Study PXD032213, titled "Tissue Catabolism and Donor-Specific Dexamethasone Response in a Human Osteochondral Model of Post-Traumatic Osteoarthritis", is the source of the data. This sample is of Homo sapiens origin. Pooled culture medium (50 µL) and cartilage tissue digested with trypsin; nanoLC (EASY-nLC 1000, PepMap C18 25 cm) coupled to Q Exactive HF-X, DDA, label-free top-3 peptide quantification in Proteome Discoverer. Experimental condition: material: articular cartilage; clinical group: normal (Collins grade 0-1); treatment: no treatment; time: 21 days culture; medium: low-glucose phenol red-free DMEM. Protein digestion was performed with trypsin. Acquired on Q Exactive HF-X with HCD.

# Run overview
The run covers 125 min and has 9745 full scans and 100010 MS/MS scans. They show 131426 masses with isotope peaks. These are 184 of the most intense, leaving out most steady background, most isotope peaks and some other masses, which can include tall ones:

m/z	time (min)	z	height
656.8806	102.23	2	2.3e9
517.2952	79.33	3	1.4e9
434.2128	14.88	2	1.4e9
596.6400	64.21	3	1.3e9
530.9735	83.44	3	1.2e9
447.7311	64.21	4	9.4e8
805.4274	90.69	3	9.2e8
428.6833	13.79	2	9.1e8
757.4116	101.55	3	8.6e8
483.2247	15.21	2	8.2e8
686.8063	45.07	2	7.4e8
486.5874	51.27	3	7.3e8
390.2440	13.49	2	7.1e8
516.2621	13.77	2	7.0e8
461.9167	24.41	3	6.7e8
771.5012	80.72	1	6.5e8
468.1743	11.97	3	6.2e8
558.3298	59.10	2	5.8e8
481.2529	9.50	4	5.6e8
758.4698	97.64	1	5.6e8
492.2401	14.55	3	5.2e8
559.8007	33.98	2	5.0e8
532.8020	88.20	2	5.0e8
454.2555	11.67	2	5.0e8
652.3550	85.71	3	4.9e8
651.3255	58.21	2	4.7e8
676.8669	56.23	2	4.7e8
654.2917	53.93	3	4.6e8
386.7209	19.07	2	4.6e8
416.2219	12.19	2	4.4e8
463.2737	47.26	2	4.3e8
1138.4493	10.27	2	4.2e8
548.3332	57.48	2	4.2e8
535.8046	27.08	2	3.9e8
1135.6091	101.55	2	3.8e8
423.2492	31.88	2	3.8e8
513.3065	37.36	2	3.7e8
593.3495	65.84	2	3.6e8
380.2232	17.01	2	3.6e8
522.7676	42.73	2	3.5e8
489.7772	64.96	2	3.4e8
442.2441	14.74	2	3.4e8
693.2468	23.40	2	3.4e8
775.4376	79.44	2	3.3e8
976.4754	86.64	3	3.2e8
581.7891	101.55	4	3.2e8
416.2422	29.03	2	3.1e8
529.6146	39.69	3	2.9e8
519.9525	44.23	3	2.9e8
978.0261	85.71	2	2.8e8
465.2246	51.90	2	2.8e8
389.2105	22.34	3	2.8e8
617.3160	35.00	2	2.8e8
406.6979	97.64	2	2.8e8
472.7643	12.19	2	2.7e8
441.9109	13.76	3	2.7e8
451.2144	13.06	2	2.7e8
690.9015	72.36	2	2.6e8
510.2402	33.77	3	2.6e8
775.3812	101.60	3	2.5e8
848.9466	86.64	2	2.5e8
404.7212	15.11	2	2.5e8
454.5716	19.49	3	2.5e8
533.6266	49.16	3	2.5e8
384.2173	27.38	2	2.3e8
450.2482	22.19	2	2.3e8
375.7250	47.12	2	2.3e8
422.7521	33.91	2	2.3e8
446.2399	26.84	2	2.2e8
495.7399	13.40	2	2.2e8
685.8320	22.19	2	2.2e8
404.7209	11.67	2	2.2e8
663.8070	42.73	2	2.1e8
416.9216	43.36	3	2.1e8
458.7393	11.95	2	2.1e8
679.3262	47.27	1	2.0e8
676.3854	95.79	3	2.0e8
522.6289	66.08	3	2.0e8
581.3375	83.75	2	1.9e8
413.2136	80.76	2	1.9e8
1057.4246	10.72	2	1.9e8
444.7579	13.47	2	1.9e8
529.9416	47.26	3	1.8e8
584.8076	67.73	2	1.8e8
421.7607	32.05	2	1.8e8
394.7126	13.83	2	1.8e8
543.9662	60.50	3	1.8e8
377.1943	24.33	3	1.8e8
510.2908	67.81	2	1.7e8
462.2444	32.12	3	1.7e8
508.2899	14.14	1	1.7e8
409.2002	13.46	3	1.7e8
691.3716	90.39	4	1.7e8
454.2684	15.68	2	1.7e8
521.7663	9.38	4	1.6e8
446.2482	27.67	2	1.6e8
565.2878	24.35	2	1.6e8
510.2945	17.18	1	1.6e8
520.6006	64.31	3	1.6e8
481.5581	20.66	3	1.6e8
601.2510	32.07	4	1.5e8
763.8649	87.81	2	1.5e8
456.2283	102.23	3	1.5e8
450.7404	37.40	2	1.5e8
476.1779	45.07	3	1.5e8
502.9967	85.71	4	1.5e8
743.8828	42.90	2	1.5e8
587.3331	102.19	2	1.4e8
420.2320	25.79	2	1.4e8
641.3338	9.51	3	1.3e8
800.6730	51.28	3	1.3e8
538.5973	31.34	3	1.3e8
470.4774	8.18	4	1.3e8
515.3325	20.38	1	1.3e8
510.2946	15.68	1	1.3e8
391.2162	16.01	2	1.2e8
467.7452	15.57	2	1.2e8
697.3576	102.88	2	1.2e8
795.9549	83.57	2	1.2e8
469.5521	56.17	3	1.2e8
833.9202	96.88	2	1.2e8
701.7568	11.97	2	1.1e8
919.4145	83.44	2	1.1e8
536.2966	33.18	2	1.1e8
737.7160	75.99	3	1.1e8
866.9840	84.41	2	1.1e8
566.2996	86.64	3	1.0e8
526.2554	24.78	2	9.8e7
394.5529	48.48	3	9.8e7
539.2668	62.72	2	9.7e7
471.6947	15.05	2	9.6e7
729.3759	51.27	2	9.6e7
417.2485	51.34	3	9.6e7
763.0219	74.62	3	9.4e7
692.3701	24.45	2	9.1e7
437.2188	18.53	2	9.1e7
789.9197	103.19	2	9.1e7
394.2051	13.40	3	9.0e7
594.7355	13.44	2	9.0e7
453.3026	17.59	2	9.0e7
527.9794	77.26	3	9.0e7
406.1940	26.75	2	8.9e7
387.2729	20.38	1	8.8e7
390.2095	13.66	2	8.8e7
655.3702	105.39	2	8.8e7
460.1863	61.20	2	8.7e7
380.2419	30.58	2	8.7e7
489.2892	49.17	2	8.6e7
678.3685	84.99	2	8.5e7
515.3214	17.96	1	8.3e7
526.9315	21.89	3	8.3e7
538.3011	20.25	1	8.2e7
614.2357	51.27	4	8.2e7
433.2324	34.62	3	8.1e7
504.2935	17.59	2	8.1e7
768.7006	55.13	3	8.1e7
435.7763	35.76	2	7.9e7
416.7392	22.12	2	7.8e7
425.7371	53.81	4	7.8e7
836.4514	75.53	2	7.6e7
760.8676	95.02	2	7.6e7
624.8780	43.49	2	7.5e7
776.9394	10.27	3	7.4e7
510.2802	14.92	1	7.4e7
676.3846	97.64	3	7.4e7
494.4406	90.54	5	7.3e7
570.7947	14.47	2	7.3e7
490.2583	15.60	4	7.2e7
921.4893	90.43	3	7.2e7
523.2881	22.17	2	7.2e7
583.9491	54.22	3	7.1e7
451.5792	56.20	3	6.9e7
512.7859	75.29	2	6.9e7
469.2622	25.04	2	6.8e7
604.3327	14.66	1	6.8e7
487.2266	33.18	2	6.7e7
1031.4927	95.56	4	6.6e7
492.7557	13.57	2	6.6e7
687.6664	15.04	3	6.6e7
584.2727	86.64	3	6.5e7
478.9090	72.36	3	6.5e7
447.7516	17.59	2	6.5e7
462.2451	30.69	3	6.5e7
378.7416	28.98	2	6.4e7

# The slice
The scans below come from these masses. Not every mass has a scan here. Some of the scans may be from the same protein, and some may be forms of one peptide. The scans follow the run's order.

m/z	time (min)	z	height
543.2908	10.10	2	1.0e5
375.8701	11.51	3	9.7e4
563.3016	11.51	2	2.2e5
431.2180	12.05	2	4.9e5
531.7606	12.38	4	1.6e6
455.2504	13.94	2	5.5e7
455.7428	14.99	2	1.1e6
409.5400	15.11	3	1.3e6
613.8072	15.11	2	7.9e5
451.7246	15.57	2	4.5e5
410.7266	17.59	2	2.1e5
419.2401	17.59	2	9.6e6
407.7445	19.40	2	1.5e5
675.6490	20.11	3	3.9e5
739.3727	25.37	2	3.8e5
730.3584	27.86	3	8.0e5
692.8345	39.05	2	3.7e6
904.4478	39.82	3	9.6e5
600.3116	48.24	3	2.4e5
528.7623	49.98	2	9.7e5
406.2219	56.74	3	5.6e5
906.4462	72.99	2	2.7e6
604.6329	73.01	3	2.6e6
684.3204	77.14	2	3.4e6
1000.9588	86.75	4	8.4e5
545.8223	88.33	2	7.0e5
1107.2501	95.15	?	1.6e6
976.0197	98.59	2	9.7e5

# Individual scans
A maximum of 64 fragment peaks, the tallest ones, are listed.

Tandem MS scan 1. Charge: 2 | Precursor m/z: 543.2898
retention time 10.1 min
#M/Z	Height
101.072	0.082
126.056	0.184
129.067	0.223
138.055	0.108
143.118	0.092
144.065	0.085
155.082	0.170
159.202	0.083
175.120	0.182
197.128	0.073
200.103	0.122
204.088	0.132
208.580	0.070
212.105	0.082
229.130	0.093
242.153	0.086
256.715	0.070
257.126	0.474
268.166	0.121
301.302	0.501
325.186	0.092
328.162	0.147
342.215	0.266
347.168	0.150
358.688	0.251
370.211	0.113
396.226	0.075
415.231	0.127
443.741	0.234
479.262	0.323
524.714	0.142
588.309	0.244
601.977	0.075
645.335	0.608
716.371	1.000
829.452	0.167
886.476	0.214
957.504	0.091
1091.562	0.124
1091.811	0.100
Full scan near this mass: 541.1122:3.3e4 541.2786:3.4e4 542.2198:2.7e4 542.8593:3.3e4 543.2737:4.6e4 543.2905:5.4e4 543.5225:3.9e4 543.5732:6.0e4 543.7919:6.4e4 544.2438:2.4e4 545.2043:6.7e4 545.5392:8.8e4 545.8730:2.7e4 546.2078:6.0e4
Annotated peaks: 175.120 (y1 +R), 347.168 (y3 +GD), 588.309 (y5 +P(ox)K), 645.335 (y6 +G), 716.371 (y7 +A), 358.688 (y7++), 829.452 (y8 +I), 415.231 (y8++), 886.476 (y9 +G), 443.741 (y9++), 957.504 (y10 +A), 479.262 (y10++), 129.067 (b2 +GA), 200.103 (b3 +A), 257.126 (b4 +G), 370.211 (b5 +I), 101.072 (a2), 229.130 (a4), 342.215 (a5), 242.153 (internal P(ox)K)
Interpretation: GAAGIAGP(ox)KGDR
How sure: 75%
From: Collagen alpha-1(II) chain (COL2A1, P02458), if the peptide is right

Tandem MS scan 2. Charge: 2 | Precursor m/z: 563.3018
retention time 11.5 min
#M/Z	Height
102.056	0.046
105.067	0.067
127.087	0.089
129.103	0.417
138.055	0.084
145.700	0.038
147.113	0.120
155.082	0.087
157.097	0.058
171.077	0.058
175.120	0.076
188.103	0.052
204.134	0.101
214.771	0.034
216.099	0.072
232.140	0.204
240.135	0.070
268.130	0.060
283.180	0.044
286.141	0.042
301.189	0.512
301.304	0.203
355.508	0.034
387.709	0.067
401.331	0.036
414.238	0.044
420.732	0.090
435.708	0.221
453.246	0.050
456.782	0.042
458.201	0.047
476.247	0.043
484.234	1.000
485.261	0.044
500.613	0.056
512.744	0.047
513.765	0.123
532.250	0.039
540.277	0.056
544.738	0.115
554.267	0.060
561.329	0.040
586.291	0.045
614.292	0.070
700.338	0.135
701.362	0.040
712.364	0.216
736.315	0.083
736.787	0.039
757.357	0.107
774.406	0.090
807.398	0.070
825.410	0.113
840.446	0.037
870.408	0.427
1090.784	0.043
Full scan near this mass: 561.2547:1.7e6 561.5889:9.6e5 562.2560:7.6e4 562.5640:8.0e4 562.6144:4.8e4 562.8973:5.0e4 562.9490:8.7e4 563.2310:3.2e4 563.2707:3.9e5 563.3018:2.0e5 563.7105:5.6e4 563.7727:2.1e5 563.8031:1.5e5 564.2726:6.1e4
Annotated peaks: 147.113 (y1 +K), 204.134 (y2 +G), 301.189 (y3 +P), 712.364 (y8), 840.446 (y9 +K), 420.732 (y9++), 485.261 (y10++ +E), 513.765 (y11++ +G), 157.097 (b2 +VG), 286.141 (b3 +E), 414.238 (b4 +K), 825.410 (b9), 540.277 (y6-H2O), 476.247 (y10-H2O++), 268.130 (b3-H2O), 453.246 (b5-H2O), 807.398 (b9-H2O), 129.103 (a2), 102.056 (Imm-E)
Interpretation: VGEKGPEGAPGK
How sure: 99%
From: Collagen alpha-1(II) chain (COL2A1, P02458)

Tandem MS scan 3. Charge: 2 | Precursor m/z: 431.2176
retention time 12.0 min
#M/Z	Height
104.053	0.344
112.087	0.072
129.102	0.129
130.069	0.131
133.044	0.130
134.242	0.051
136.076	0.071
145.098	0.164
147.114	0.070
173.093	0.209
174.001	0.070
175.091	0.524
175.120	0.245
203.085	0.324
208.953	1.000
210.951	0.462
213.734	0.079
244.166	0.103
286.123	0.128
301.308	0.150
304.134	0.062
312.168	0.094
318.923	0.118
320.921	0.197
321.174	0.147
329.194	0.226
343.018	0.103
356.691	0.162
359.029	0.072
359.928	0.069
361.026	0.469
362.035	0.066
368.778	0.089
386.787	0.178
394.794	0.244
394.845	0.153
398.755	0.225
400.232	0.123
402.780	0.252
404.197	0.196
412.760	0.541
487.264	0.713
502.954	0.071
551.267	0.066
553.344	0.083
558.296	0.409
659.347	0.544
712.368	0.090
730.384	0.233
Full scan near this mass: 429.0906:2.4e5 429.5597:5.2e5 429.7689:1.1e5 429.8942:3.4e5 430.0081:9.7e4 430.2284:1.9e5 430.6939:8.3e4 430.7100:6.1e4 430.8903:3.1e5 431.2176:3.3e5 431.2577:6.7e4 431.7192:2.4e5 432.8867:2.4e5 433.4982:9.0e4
Annotated peaks: 175.120 (y1 +R), 329.194 (y3 +PG), 400.232 (y4 +A), 487.264 (y5 +S), 558.296 (y6 +A), 659.347 (y7 +T), 730.384 (y8 +A), 203.085 (b2 +MA), 304.134 (b3 +T), 312.168 (y3-NH3), 321.174 (y7-H2O++), 712.368 (y8-H2O), 356.691 (y8-H2O++), 286.123 (b3-H2O), 175.091 (a2), 145.098 (internal AT-CO), 173.093 (internal AT), 104.053 (Imm-M), 112.087 (Imm-R-NH3)
Interpretation: MATASAPGR
How sure: 99%
From: Fibulin-7 (FBLN7, Q53RD9)

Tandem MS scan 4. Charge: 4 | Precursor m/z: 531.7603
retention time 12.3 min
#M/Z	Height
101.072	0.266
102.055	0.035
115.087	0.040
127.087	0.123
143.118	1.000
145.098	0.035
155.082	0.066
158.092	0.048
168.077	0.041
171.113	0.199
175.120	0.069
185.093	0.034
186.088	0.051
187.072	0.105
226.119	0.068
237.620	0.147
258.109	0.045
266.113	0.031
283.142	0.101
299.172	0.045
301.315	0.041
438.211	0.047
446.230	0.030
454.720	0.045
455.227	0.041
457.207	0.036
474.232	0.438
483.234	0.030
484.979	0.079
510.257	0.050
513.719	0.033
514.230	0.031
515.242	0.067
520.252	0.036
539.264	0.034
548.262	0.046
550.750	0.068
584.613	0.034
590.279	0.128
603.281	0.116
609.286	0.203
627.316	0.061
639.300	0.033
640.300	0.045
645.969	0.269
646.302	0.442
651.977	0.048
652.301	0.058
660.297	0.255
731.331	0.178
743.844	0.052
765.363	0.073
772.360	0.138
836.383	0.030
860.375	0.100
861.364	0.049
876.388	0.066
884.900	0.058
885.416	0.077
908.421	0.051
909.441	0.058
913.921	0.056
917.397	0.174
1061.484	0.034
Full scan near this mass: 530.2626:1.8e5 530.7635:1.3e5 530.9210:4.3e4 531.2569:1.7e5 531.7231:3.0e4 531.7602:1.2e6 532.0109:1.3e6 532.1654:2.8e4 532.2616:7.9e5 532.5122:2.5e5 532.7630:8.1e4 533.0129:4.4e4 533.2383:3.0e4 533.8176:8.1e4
Annotated peaks: 175.120 (y1 +R), 474.232 (y4 +P(ox)GE), 237.620 (y4++), 603.281 (y5 +E), 660.297 (y6 +G), 731.331 (y7 +A), 860.375 (y8 +E), 917.397 (y9 +G), 743.844 (y14++), 772.360 (y15++ +G), 515.242 (y15+++), 836.383 (y16++ +Q), 590.279 (y17+++ +P), 609.286 (y18+++ +G), 651.977 (y19+++ +Q), 171.113 (b2 +GI), 299.172 (b3 +Q), 158.092 (y1-NH3), 457.207 (y4-NH3), 143.118 (a2), 127.087 (internal GP-CO), 155.082 (internal GP), 186.088 (internal QG), 187.072 (internal GE), 226.119 (internal PQ), 258.109 (internal GEA), 283.142 (internal QGP), 101.072 (Imm-Q), 102.055 (Imm-E)
Interpretation: GIQGPQGP(ox)RGDKGEAGEP(ox)GER
How sure: 65%
From: Collagen alpha-1(II) chain (COL2A1, P02458), if the peptide is right

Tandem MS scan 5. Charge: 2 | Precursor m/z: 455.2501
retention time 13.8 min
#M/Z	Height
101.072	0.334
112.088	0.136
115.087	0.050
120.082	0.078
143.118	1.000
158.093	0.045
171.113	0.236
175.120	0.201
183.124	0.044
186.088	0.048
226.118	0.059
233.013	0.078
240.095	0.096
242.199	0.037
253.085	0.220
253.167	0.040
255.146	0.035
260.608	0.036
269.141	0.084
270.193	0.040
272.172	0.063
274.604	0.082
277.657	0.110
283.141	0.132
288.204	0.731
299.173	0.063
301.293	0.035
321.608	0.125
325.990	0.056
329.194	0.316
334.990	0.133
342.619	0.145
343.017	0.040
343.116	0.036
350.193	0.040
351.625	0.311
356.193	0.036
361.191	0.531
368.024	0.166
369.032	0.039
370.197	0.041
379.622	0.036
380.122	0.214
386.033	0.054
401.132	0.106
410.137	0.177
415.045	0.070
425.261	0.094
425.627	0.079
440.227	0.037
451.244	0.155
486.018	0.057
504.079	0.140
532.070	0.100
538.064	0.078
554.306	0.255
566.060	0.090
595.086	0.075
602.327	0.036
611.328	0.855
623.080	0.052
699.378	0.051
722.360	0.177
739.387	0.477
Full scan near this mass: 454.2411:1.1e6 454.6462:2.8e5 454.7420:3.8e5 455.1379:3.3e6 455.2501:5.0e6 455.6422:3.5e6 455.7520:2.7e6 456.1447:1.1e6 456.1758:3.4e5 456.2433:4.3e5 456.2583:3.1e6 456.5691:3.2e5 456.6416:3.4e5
Annotated peaks: 175.120 (y1 +R), 272.172 (y2 +P), 329.194 (y3 +G), 554.306 (y5 +PQ), 277.657 (y5++), 611.328 (y6 +G), 739.387 (y7 +Q), 370.197 (y7++), 171.113 (b2 +GI), 299.173 (b3 +Q), 356.193 (b4 +G), 158.093 (y1-NH3), 255.146 (y2-NH3), 440.227 (y4-NH3), 269.141 (y5-NH3++), 722.360 (y7-NH3), 143.118 (a2), 186.088 (internal QG), 226.118 (internal PQ), 283.141 (internal QGP), 101.072 (Imm-Q), 112.088 (Imm-R-NH3)
Interpretation: GIQGPQGPR
How sure: 99%
From: Collagen alpha-1(II) chain (COL2A1, P02458)

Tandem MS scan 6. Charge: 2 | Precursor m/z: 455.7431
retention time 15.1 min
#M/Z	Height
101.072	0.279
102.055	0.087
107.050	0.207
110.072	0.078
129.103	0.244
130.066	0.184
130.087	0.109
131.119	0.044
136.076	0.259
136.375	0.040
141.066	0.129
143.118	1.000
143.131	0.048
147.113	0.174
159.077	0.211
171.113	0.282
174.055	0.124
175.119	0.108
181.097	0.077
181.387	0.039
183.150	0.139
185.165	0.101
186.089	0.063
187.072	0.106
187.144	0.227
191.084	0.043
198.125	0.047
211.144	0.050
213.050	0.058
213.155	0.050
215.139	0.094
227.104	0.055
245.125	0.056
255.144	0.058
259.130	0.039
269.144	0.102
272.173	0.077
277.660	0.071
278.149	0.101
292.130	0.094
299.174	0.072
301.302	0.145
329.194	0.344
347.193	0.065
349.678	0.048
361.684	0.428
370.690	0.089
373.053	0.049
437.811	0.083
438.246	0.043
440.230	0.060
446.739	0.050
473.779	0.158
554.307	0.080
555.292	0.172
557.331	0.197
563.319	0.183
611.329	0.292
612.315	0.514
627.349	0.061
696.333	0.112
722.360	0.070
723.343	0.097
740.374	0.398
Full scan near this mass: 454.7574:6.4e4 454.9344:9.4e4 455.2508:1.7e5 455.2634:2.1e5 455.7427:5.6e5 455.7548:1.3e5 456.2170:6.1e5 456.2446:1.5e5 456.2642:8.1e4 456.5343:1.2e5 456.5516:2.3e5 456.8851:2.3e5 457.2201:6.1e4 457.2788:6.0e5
Relative to scan 5, the neutral mass is about 0.99 Da heavier. Shared peaks include that scan's b2, b3, y1, y2 and y3. Shifted by that mass, divided by the ion's charge: scan 5's y5 to 555.292, y5++ to 278.149, y6 to 612.315, y7 to 740.374, y7++ to 370.690.
Annotated peaks: 175.119 (y1 +R), 272.173 (y2 +P), 329.194 (y3 +G), 555.292 (y5 +PQ(deam)), 278.149 (y5++), 612.315 (y6 +G), 740.374 (y7 +Q), 370.690 (y7++), 171.113 (b2 +GI), 299.174 (b3 +Q), 255.144 (y2-NH3), 440.230 (y4-H2O), 723.343 (y7-NH3), 143.118 (a2), 446.739 (p-H2O++), 101.072 (Imm-Q)
Interpretation: GIQGPQ(deam)GPR
How sure: 95%
From: Collagen alpha-1(II) chain (COL2A1, P02458)

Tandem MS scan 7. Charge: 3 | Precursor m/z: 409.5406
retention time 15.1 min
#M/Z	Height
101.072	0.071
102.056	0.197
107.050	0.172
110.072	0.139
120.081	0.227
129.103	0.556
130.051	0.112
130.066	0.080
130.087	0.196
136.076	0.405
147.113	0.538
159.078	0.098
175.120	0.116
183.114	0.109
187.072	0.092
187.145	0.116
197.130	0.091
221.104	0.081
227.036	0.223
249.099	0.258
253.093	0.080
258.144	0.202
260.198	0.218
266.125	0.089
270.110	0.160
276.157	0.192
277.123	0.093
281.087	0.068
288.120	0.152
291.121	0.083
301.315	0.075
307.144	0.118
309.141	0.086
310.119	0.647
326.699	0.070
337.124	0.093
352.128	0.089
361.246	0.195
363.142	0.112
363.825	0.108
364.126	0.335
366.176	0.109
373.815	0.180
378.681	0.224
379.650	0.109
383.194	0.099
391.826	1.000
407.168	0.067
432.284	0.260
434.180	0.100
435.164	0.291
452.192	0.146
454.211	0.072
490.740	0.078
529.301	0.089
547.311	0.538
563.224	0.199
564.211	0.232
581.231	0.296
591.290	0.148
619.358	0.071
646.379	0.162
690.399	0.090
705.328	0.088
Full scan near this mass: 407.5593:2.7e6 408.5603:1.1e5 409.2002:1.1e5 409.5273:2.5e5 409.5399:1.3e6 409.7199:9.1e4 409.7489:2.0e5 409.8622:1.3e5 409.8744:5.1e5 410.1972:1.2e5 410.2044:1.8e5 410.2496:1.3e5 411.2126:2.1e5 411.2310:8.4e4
Annotated peaks: 147.113 (y1 +K), 260.198 (y2 +L), 361.246 (y3 +T), 432.284 (y4 +A), 547.311 (y5 +D), 646.379 (y6 +V), 266.125 (b2 +QH), 452.192 (b4 +DA), 581.231 (b5 +E), 291.121 (b5++), 129.103 (y1-H2O), 130.087 (y1-NH3), 529.301 (y5-H2O), 249.099 (b2-NH3), 363.142 (b3-H2O), 364.126 (b3-NH3), 434.180 (b4-H2O), 435.164 (b4-NH3), 563.224 (b5-H2O), 564.211 (b5-NH3), 101.072 (a1), 270.110 (internal DAT-H2O), 288.120 (internal DAT), 102.056 (Imm-E), 110.072 (Imm-H)
Interpretation: QHDAEVDATLK
How sure: 99%
From: Collagen alpha-1(II) chain (COL2A1, P02458)

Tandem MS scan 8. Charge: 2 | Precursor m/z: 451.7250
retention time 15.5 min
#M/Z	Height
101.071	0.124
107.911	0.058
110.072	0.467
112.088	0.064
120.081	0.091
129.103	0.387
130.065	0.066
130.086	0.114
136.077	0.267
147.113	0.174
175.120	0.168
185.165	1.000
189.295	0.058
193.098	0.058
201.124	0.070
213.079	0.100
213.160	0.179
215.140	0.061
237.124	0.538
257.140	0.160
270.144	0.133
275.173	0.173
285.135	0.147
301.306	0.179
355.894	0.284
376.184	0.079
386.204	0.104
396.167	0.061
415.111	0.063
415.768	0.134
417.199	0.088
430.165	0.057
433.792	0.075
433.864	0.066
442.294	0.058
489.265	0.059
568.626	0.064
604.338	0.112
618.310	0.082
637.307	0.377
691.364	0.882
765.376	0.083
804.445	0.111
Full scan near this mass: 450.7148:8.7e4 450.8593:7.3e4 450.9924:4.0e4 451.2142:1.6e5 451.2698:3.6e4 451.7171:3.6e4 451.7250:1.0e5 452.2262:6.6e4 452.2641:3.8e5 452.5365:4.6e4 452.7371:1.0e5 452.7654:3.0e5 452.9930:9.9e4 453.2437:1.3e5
Annotated peaks: 147.113 (y1 +K), 376.184 (y4 +GGD), 489.265 (y5 +L), 618.310 (y6 +E), 765.376 (y7 +F), 285.135 (b2 +HF), 129.103 (y1-H2O), 130.086 (y1-NH3), 396.167 (b3-H2O), 257.140 (a2), 110.072 (Imm-H), 120.081 (Imm-F)
Interpretation: HFELGGDK
How sure: 90%
From: Large ribosomal subunit protein eL42 (RPL36A, P83881) (or a close relative)

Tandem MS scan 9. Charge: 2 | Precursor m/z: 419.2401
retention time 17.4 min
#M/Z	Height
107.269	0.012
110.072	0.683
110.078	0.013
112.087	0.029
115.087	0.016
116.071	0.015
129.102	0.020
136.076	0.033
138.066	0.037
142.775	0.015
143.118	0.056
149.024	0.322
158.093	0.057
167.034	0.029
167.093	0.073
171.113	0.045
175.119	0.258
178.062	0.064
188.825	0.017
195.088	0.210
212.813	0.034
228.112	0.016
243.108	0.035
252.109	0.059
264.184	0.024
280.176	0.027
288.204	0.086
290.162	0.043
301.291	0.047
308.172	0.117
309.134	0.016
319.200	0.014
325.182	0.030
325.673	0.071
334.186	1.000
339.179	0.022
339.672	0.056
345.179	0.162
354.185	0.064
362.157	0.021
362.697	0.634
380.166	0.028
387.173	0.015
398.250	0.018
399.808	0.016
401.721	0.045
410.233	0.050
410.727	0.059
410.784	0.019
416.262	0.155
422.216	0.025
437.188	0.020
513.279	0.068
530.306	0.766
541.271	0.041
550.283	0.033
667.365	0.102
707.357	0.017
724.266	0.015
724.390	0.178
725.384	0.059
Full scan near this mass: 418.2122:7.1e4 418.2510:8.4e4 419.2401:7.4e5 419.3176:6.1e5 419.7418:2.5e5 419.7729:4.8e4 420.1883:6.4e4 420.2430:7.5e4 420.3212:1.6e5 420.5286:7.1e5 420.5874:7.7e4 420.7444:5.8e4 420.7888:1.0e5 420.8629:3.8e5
Annotated peaks: 175.119 (y1 +R), 288.204 (y2 +L), 416.262 (y3 +Q), 530.306 (y4 +N), 308.172 (b3 +HVA), 422.216 (b4 +N), 158.093 (y1-NH3), 398.250 (y3-H2O), 513.279 (y4-NH3), 290.162 (b3-H2O), 280.176 (a3), 410.233 (p-H2O++), 410.727 (p-NH3++), 110.072 (Imm-H), 112.087 (Imm-R-NH3)
Interpretation: HVANQLR
How sure: 90%
From: Guanylate cyclase soluble subunit beta-2 (GUCY1B2, O75343)

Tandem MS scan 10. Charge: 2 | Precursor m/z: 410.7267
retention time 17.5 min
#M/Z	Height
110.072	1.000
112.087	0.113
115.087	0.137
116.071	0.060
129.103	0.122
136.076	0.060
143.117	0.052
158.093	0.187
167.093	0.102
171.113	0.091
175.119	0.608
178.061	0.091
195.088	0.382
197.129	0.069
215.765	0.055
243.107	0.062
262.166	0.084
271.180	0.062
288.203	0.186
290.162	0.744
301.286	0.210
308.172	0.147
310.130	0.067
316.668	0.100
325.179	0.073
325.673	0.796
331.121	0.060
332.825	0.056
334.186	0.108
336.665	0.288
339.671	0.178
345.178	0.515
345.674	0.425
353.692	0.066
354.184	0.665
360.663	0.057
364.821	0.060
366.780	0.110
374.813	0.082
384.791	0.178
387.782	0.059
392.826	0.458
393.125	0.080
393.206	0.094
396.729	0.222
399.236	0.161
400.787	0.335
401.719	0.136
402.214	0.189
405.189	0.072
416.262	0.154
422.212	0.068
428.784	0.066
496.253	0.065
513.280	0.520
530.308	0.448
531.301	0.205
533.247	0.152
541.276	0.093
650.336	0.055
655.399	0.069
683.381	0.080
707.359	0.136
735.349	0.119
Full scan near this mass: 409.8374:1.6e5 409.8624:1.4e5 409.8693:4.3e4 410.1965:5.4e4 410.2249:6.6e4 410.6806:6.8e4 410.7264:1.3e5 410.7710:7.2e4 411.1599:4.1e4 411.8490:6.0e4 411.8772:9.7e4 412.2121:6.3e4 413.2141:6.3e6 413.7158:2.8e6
Against scan 9, the neutral mass is about 17.03 Da lighter. Recurring here: that scan's b3, y1, y2 and y3. Moved by the same mass: scan 9's b4 to 405.189, y4 to 513.280.
Annotated peaks: 175.119 (y1 +R), 288.203 (y2 +L), 416.262 (y3 +Q), 513.280 (y4 +N(-nh3)), 683.381 (y6 +VA), 308.172 (b3 +HVA), 405.189 (b4 +N(-nh3)), 533.247 (b5 +Q), 158.093 (y1-NH3), 271.180 (y2-NH3), 399.236 (y3-NH3), 496.253 (y4-NH3), 290.162 (b3-H2O), 401.719 (p-H2O++), 402.214 (p-NH3++), 110.072 (Imm-H), 112.087 (Imm-R-NH3)
Interpretation: HVAN(-nh3)QLR
How sure: 70%
From: Guanylate cyclase soluble subunit beta-2 (GUCY1B2, O75343), if the peptide is right

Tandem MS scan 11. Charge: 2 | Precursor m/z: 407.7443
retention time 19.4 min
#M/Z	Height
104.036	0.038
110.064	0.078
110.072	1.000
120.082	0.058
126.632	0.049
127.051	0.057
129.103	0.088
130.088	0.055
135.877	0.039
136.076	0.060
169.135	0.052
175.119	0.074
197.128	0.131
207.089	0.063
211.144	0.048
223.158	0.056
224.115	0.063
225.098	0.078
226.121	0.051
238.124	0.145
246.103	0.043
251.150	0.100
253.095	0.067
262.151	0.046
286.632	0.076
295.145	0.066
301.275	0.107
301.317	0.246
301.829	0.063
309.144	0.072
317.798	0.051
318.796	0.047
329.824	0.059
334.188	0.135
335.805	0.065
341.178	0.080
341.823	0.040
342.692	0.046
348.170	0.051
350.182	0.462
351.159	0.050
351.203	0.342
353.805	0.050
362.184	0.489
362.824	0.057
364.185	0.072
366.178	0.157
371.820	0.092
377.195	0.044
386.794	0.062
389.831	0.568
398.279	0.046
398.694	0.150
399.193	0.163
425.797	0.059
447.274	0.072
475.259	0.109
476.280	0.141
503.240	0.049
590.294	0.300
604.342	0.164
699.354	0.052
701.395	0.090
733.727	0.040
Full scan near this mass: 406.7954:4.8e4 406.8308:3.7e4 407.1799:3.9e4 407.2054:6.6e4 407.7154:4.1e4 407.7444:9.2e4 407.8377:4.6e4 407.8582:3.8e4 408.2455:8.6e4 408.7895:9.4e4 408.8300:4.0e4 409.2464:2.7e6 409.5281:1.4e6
Annotated peaks: 175.119 (y1 +R), 262.151 (y2 +S), 476.280 (y4 +TL), 604.342 (y5 +Q), 701.395 (y6 +P), 351.203 (y6++), 211.144 (b2 +LP), 342.692 (y6-NH3++)
Interpretation: LPQTLSR
How sure: 75%
From: Anterior gradient protein 2 homolog (AGR2, O95994), if the peptide is right

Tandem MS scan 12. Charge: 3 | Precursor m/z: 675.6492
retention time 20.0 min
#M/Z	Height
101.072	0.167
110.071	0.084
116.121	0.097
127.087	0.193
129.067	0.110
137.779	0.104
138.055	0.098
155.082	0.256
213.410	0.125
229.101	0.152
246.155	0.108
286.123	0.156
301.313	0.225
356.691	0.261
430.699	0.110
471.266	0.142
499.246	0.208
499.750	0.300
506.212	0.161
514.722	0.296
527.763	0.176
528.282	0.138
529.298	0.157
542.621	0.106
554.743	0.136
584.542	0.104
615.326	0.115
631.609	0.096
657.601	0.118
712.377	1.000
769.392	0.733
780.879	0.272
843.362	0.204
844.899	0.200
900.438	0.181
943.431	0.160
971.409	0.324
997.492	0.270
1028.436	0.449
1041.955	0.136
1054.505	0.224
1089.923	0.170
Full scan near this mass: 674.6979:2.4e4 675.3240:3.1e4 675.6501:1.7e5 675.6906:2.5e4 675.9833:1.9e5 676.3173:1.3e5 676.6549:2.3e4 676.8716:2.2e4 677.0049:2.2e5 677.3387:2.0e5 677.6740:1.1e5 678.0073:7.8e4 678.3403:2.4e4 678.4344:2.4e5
Annotated peaks: 246.155 (y2 +AR), 471.266 (y5 +PAG), 528.282 (y6 +G), 615.326 (y7 +S), 712.377 (y8 +P), 356.691 (y8++), 769.392 (y9 +G), 900.438 (y10 +M), 997.492 (y11 +P), 499.246 (y11++), 1054.505 (y12 +G), 527.763 (y12++), 843.362 (b9), 971.409 (b10 +Q), 1028.436 (b11 +G), 514.722 (b11++), 506.212 (b11-NH3++), 554.743 (b12-NH3++), 127.087 (internal GP-CO), 129.067 (internal AG), 155.082 (internal GP), 229.101 (internal PM), 286.123 (internal GPM), 101.072 (Imm-Q)
Interpretation: Q(deam)GDRGEAGAQGPMGPSGPAGAR
How sure: 35%
From: Collagen alpha-1(II) chain (COL2A1, P02458), if the peptide is right

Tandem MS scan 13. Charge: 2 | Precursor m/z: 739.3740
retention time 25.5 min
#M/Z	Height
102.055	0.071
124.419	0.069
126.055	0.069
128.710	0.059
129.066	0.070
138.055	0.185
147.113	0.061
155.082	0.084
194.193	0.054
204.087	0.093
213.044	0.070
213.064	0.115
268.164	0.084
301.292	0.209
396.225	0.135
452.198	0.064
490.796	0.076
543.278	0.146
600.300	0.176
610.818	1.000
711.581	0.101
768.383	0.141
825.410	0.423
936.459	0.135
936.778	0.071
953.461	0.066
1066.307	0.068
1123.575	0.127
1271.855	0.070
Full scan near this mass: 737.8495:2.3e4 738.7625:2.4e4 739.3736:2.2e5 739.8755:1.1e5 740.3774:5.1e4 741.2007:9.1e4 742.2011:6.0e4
Annotated peaks: 147.113 (y1 +K), 543.278 (y5), 600.300 (y6 +G), 768.383 (y8 +PA), 825.410 (y9 +G), 953.461 (y10 +Q), 1123.575 (y12 +GL), 610.818 (y13++ +P), 129.066 (b2 +AG), 155.082 (internal PG), 268.164 (internal PGL), 396.225 (internal PGLQ), 102.055 (Imm-E)
Interpretation: AGEPGLQGPAGPP(ox)GEK
How sure: 70%
From: Collagen alpha-1(II) chain (COL2A1, P02458), if the peptide is right

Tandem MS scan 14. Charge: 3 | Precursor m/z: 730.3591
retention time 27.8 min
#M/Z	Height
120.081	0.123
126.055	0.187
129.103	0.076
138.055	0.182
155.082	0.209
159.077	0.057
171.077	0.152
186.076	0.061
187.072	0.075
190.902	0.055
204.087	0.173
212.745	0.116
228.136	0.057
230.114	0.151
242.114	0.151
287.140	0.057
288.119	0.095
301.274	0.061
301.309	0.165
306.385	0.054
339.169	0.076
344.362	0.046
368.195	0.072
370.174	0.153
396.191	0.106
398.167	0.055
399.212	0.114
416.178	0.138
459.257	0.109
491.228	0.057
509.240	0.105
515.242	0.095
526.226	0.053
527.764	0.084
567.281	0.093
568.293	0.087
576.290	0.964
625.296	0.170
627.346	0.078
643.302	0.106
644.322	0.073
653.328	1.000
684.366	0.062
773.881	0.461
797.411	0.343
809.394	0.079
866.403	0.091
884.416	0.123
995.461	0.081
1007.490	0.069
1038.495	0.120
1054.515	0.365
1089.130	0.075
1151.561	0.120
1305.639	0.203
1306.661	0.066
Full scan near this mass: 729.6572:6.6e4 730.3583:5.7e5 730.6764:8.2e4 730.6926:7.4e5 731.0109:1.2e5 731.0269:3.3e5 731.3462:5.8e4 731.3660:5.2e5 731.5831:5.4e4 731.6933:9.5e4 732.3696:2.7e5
Annotated peaks: 459.257 (y5), 627.346 (y7 +PA), 684.366 (y8 +G), 797.411 (y9 +P(ox)), 399.212 (y9++), 1054.515 (y12 +P(ox)GS), 527.764 (y12++), 1151.561 (y13 +P), 576.290 (y13++), 1305.639 (y15 +PG), 653.328 (y15++), 773.881 (y18++ +P(ox)GA), 809.394 (y19++ +A), 187.072 (b2 +GE), 288.119 (b3 +T), 416.178 (b5 +GA), 515.242 (b6 +V), 643.302 (b8 +GA), 884.416 (b11 +P(ox)GA), 1038.495 (b13 +PG), 129.103 (y1-H2O), 567.281 (y13-H2O++), 644.322 (y15-H2O++), 398.167 (b5-H2O), 625.296 (b8-H2O), 866.403 (b11-H2O), 159.077 (a2), 155.082 (internal PG), 171.077 (internal P(ox)G), 228.136 (internal GAV), 230.114 (internal TGA), 242.114 (internal GAP(ox)), 339.169 (internal P(ox)GAP), 396.191 (internal P(ox)GAPG), 509.240 (internal PGPP(ox)GS)
Interpretation: GETGAVGAP(ox)GAPGPP(ox)GSP(ox)GPAGPTGK
How sure: 70%
From: Collagen alpha-1(II) chain (COL2A1, P02458), if the peptide is right

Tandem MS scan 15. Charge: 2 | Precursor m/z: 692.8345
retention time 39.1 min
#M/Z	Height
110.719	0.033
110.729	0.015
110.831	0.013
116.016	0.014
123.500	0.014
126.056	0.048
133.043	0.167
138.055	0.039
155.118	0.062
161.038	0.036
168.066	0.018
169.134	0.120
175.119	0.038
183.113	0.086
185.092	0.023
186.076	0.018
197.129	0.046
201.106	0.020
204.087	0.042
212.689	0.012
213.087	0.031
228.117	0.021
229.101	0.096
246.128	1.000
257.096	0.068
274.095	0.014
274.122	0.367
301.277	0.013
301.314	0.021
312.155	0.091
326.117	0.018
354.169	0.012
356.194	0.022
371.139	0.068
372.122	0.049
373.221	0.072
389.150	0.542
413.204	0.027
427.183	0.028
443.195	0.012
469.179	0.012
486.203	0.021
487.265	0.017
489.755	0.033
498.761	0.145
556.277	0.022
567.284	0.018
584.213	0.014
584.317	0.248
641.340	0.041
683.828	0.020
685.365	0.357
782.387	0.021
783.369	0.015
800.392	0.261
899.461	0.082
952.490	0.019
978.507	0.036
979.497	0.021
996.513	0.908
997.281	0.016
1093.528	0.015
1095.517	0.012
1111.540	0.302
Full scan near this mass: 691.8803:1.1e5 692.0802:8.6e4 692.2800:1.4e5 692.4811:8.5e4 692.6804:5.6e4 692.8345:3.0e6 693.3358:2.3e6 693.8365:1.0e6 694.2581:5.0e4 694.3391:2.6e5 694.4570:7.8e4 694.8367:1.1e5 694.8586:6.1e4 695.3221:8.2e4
Annotated peaks: 175.119 (y1 +R), 373.221 (y3 +PT), 487.265 (y4 +N), 584.317 (y5 +P), 685.365 (y6 +T), 800.392 (y7 +D), 899.461 (y8 +V), 996.513 (y9 +P), 498.761 (y9++), 1111.540 (y10 +D), 556.277 (y10++), 274.122 (b2 +C(cam)L), 389.150 (b3 +D), 486.203 (b4 +P), 356.194 (y3-NH3), 567.284 (y5-NH3), 782.387 (y7-H2O), 783.369 (y7-NH3), 978.507 (y9-H2O), 489.755 (y9-H2O++), 1093.528 (y10-H2O), 371.139 (b3-H2O), 133.043 (a1), 246.128 (a2), 683.828 (p-H2O++), 169.134 (internal PV-CO), 185.092 (internal DP-CO), 197.129 (internal PV), 213.087 (internal DP), 312.155 (internal DPV), 413.204 (internal PVDT), 427.183 (internal DPVD)
Interpretation: C(cam)LDPVDTPNPTR
How sure: 99%
From: Antileukoproteinase (SLPI, P03973)

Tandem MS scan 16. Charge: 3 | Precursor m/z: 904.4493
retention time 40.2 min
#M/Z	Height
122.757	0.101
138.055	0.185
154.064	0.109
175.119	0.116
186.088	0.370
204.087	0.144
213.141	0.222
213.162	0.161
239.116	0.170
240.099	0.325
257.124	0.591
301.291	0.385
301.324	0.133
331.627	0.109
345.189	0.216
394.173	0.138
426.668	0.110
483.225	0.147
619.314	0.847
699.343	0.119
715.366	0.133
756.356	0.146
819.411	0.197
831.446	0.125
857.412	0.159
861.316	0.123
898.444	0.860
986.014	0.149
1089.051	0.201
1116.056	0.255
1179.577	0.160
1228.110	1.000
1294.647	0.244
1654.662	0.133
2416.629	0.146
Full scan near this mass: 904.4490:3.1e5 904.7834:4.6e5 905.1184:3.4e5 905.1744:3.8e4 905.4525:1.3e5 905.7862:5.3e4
Annotated peaks: 175.119 (y1 +R), 345.189 (y3 +P(ox)G), 699.343 (y7), 857.412 (y9 +TG), 619.314 (y13++), 1294.647 (y14 +G), 986.014 (y21++), 1179.577 (y26++), 1228.110 (y27++ +P), 186.088 (b2 +QG), 257.124 (b3 +A), 239.116 (b3-H2O), 240.099 (b3-NH3), 394.173 (b5-NH3), 898.444 (p-H2O+++)
Interpretation: QGAPGASGDRGPP(ox)GPVGPP(ox)GLTGPAGEP(ox)GR
How sure: 30%
From: Collagen alpha-1(II) chain (COL2A1, P02458), if the peptide is right

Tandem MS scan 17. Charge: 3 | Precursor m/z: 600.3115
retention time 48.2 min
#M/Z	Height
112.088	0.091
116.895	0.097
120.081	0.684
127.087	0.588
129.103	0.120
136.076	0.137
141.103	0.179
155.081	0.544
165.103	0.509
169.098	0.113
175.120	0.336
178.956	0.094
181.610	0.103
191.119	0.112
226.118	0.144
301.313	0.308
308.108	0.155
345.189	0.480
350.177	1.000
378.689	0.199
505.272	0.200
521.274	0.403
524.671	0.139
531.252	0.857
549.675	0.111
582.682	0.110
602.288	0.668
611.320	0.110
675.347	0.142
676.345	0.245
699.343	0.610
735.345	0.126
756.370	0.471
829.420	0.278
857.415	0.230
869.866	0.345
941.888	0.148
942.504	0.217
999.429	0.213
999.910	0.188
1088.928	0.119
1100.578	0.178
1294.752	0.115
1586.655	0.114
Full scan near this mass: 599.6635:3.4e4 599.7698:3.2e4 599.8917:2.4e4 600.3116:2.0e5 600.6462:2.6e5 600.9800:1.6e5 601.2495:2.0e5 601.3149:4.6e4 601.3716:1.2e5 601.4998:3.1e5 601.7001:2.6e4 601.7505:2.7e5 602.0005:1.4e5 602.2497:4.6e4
Annotated peaks: 175.120 (y1 +R), 345.189 (y3 +P(ox)G), 531.252 (y5 +GE), 602.288 (y6 +A), 699.343 (y7 +P), 350.177 (y7++), 756.370 (y8 +G), 378.689 (y8++), 857.415 (y9 +T), 611.320 (y13++), 155.081 (b2 +GP), 521.274 (b6), 675.347 (b8 +GP), 829.420 (b10 +PG), 942.504 (b11 +L), 1100.578 (b13 +TG), 127.087 (a2), 141.103 (internal PA-CO), 169.098 (internal PA), 226.118 (internal GPA), 112.088 (Imm-R-NH3)
Interpretation: GPP(ox)GPVGPPGLTGPAGEP(ox)GR
How sure: 65%
From: Collagen alpha-1(II) chain (COL2A1, P02458), if the peptide is right

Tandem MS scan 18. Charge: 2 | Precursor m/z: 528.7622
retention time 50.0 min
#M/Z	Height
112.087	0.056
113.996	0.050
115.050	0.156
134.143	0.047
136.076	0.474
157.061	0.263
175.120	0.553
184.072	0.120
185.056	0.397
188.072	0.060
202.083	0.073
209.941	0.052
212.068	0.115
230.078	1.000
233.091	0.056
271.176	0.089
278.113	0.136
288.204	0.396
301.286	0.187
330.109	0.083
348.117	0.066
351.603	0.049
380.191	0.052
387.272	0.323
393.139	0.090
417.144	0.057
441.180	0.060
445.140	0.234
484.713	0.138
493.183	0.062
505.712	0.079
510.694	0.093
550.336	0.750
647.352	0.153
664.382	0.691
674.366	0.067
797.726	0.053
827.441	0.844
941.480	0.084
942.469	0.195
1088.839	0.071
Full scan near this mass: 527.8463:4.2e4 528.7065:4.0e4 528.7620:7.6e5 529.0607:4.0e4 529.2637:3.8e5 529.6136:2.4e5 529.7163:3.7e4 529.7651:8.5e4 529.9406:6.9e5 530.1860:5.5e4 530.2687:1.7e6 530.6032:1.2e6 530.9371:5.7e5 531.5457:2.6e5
Annotated peaks: 175.120 (y1 +R), 288.204 (y2 +I), 387.272 (y3 +V), 550.336 (y4 +Y), 664.382 (y5 +N), 827.441 (y6 +Y), 942.469 (y7 +N(deam)), 230.078 (b2 +NN(deam)), 393.139 (b3 +Y), 271.176 (y2-NH3), 647.352 (y5-NH3), 212.068 (b2-H2O), 202.083 (a2), 278.113 (internal YN), 441.180 (internal YNY), 112.087 (Imm-R-NH3), 136.076 (Imm-Y)
Interpretation: NN(deam)YNYVIR
How sure: 85%
Also possible: N(deam)NYNYVIR, probability 10%
From: Secreted frizzled-related protein 3 (FRZB, Q92765)

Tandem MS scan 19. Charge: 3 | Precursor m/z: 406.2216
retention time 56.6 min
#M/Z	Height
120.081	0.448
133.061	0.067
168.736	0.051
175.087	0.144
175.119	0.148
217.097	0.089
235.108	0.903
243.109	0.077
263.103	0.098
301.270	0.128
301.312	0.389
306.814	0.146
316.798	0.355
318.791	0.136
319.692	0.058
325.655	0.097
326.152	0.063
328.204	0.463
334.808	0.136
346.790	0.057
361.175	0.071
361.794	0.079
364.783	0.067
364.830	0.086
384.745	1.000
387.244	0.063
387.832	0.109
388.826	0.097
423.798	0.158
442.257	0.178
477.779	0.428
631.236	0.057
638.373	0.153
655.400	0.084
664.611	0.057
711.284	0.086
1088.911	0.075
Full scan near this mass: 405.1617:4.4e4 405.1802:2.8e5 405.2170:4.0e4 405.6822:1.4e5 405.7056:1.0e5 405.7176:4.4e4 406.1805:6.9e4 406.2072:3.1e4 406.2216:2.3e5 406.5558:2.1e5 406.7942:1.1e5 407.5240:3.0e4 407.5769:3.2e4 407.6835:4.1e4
Annotated peaks: 175.119 (y1 +R), 655.400 (y5), 328.204 (y5++), 384.745 (y6++ +I), 442.257 (y7++ +D), 477.779 (y8++ +A), 263.103 (b2 +DF), 638.373 (y5-NH3), 319.692 (y5-NH3++), 235.108 (a2), 120.081 (Imm-F)
Interpretation: DFADIPNLRR
How sure: 99%
From: Mimecan (OGN, P20774)

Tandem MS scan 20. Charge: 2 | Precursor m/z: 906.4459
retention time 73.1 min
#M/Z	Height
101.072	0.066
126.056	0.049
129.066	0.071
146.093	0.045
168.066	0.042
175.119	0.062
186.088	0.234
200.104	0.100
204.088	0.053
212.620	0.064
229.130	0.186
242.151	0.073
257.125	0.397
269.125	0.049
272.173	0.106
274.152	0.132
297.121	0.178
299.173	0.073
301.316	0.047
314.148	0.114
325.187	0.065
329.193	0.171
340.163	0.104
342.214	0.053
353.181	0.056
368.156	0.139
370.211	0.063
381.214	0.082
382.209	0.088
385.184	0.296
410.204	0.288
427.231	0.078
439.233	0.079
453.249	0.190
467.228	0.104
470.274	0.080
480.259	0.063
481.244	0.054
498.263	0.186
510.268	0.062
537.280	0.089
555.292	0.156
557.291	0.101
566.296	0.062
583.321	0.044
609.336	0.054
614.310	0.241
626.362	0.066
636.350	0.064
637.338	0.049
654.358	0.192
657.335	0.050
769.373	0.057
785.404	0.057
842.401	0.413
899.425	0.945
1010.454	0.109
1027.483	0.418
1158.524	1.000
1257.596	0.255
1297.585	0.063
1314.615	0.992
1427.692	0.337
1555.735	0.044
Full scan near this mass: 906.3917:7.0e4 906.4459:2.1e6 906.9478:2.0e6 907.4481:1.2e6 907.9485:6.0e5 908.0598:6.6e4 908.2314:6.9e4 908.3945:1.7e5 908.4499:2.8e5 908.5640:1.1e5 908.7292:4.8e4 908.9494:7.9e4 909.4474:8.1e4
Annotated peaks: 175.119 (y1 +R), 272.173 (y2 +P), 329.193 (y3 +G), 557.291 (y5 +PM), 614.310 (y6 +G), 842.401 (y8 +PM), 899.425 (y9 +G), 1027.483 (y10 +Q), 1158.524 (y11 +M), 1257.596 (y12 +V), 1314.615 (y13 +G), 1427.692 (y14 +L), 1555.735 (y15 +Q), 129.066 (b2 +AG), 186.088 (b3 +G), 257.125 (b4 +A), 385.184 (b5 +Q), 498.263 (b6 +L), 555.292 (b7 +G), 654.358 (b8 +V), 785.404 (b9 +M), 1010.454 (y10-NH3), 1297.585 (y13-NH3), 368.156 (b5-NH3), 480.259 (b6-H2O), 481.244 (b6-NH3), 537.280 (b7-H2O), 636.350 (b8-H2O), 637.338 (b8-NH3), 101.072 (a2), 229.130 (a4), 470.274 (a6), 626.362 (a8), 200.104 (internal AQ), 242.151 (internal QL), 299.173 (internal QLG), 314.148 (internal GGAQ), 370.211 (internal GAQL)
Interpretation: AGGAQLGVMQGPMGPMGPR
How sure: 99%
From: Collagen alpha-1(II) chain (COL2A1, P02458)

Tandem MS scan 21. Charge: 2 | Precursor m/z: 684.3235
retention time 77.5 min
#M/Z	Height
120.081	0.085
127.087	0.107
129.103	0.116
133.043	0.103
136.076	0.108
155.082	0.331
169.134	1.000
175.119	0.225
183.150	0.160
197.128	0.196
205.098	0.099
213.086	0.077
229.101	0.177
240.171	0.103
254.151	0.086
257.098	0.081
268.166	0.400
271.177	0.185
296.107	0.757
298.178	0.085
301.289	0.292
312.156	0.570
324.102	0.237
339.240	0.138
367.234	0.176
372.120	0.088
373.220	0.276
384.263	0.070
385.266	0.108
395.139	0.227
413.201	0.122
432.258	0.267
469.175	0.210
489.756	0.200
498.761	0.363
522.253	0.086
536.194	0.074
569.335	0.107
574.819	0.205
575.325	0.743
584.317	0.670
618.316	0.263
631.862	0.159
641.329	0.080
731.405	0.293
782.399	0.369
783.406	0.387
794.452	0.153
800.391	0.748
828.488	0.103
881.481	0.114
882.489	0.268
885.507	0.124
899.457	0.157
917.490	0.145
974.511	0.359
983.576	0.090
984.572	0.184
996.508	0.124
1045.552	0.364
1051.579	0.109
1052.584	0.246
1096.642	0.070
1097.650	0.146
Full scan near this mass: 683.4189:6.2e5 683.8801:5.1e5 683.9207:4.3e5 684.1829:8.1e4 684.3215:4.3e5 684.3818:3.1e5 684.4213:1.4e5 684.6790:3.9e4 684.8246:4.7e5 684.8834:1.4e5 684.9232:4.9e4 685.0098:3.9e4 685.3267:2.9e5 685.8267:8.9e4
Relative to scan 15, this peptide measures about 17.02 Da lighter. Shared peaks include that scan's y1, y3, y5, y7, y8, y9 and y9++. Moved by the same mass: that scan's b2 to 257.098, b3 to 372.120, b4 to 469.175.
Annotated peaks: 175.119 (y1 +R), 373.220 (y3 +PT), 584.317 (y5 +PN), 800.391 (y7 +DT), 899.457 (y8 +V), 996.508 (y9 +P), 498.761 (y9++), 257.098 (b2 +C(pyrocam)L), 372.120 (b3 +D), 469.175 (b4 +P), 489.756 (y9-H2O++), 229.101 (a2), 312.156 (internal DPV), 413.201 (internal PVDT)
Interpretation: C(pyrocam)LDPVDTPNPTR
How sure: 75%
From: Antileukoproteinase (SLPI, P03973), if the peptide is right

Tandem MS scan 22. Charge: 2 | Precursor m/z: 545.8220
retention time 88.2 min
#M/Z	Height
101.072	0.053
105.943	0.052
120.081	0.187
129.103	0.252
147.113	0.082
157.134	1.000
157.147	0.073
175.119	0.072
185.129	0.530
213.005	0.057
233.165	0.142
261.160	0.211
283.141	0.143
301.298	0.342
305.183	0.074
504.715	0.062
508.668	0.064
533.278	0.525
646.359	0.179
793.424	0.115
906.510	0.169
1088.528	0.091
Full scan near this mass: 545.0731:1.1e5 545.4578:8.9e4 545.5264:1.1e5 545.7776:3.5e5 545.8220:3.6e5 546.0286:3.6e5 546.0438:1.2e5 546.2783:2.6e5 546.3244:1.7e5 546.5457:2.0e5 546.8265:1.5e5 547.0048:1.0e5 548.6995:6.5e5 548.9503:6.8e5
Annotated peaks: 147.113 (y1 +K), 305.183 (y3 +SA), 533.278 (y5 +PM), 646.359 (y6 +L), 793.424 (y7 +F), 906.510 (y8 +L), 185.129 (b2 +AI), 129.103 (y1-H2O), 157.134 (a2), 233.165 (internal LF-CO), 261.160 (internal LF), 120.081 (Imm-F)
Interpretation: AILFLPMSAK
How sure: 99%
From: Fibroblast growth factor 2 (FGF2, P09038)

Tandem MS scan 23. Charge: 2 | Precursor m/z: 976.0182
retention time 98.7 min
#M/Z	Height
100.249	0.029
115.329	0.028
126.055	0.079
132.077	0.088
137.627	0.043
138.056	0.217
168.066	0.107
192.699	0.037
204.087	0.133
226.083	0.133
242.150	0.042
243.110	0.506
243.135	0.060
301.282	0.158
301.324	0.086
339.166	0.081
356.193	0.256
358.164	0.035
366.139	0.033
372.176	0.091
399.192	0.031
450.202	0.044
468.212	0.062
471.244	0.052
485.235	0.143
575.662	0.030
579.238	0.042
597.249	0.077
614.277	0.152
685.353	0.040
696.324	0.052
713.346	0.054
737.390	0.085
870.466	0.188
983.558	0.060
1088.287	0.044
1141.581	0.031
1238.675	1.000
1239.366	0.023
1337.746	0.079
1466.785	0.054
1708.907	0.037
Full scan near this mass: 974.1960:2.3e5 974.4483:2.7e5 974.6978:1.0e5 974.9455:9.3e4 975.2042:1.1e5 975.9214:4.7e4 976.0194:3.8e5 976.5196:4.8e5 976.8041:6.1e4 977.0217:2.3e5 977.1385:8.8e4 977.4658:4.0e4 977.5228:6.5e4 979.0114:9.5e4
Annotated peaks: 1337.746 (y12), 1466.785 (y13 +E), 1708.907 (y15 +LE), 243.110 (b3 +AGN), 356.193 (b4 +L), 485.235 (b5 +E), 614.277 (b6 +E), 226.083 (b3-NH3), 339.166 (b4-NH3), 468.212 (b5-NH3), 597.249 (b6-NH3), 372.176 (internal LEE)
Interpretation: AGNLEEPSDQEPRLLLAV
How sure: 60%
From: UBX domain-containing protein 10 (UBXN10, Q96LJ8), if the peptide is right

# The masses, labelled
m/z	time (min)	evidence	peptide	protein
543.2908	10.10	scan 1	GAAGIAGP(ox)KGDR (uncertain)	COL2A1, if the peptide is right
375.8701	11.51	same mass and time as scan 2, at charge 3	VGEKGPEGAPGK	COL2A1
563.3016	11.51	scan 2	VGEKGPEGAPGK	COL2A1
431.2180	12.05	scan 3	MATASAPGR	FBLN7
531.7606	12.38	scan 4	GIQGPQGP(ox)RGDKGEAGEP(ox)GER (uncertain)	COL2A1, if the peptide is right
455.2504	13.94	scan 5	GIQGPQGPR	COL2A1
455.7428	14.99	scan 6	GIQGPQ(deam)GPR	COL2A1
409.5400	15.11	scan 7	QHDAEVDATLK	COL2A1
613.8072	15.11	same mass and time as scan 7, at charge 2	QHDAEVDATLK	COL2A1
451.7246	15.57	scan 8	HFELGGDK	RPL36A (or a close relative)
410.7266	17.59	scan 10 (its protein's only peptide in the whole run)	HVAN(-nh3)QLR (uncertain)	GUCY1B2, if the peptide is right (rests on one peptide)
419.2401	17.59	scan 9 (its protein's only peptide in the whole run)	HVANQLR	GUCY1B2 (rests on one peptide)
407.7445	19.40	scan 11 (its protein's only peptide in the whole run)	LPQTLSR (uncertain)	AGR2, if the peptide is right (rests on one peptide)
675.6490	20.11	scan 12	Q(deam)GDRGEAGAQGPMGPSGPAGAR (only a guess)	COL2A1, if the peptide is right
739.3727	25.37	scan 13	AGEPGLQGPAGPP(ox)GEK (uncertain)	COL2A1, if the peptide is right
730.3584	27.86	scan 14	GETGAVGAP(ox)GAPGPP(ox)GSP(ox)GPAGPTGK (uncertain)	COL2A1, if the peptide is right
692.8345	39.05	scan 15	C(cam)LDPVDTPNPTR	SLPI
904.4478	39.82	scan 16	QGAPGASGDRGPP(ox)GPVGPP(ox)GLTGPAGEP(ox)GR (only a guess)	COL2A1, if the peptide is right
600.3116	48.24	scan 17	GPP(ox)GPVGPPGLTGPAGEP(ox)GR (uncertain)	COL2A1, if the peptide is right
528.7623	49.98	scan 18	NN(deam)YNYVIR (site uncertain)	FRZB
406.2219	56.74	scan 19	DFADIPNLRR	OGN
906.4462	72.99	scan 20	AGGAQLGVMQGPMGPMGPR	COL2A1
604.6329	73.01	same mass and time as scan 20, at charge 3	AGGAQLGVMQGPMGPMGPR	COL2A1
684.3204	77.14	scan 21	C(pyrocam)LDPVDTPNPTR (uncertain)	SLPI, if the peptide is right
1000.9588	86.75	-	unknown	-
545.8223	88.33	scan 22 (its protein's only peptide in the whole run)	AILFLPMSAK	FGF2 (rests on one peptide)
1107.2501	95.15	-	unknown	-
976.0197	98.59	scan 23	AGNLEEPSDQEPRLLLAV (uncertain)	UBXN10, if the peptide is right

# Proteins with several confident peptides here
- Scans 2, 5, 6, 7 and 20: 4 peptides of Collagen alpha-1(II) chain (COL2A1, P02458). These scans cover residues 191-209, 770-781, 1107-1115 and 1250-1260 of its 1487 residues. Scans 1, 4, 12, 13, 14, 16 and 17 may belong here too.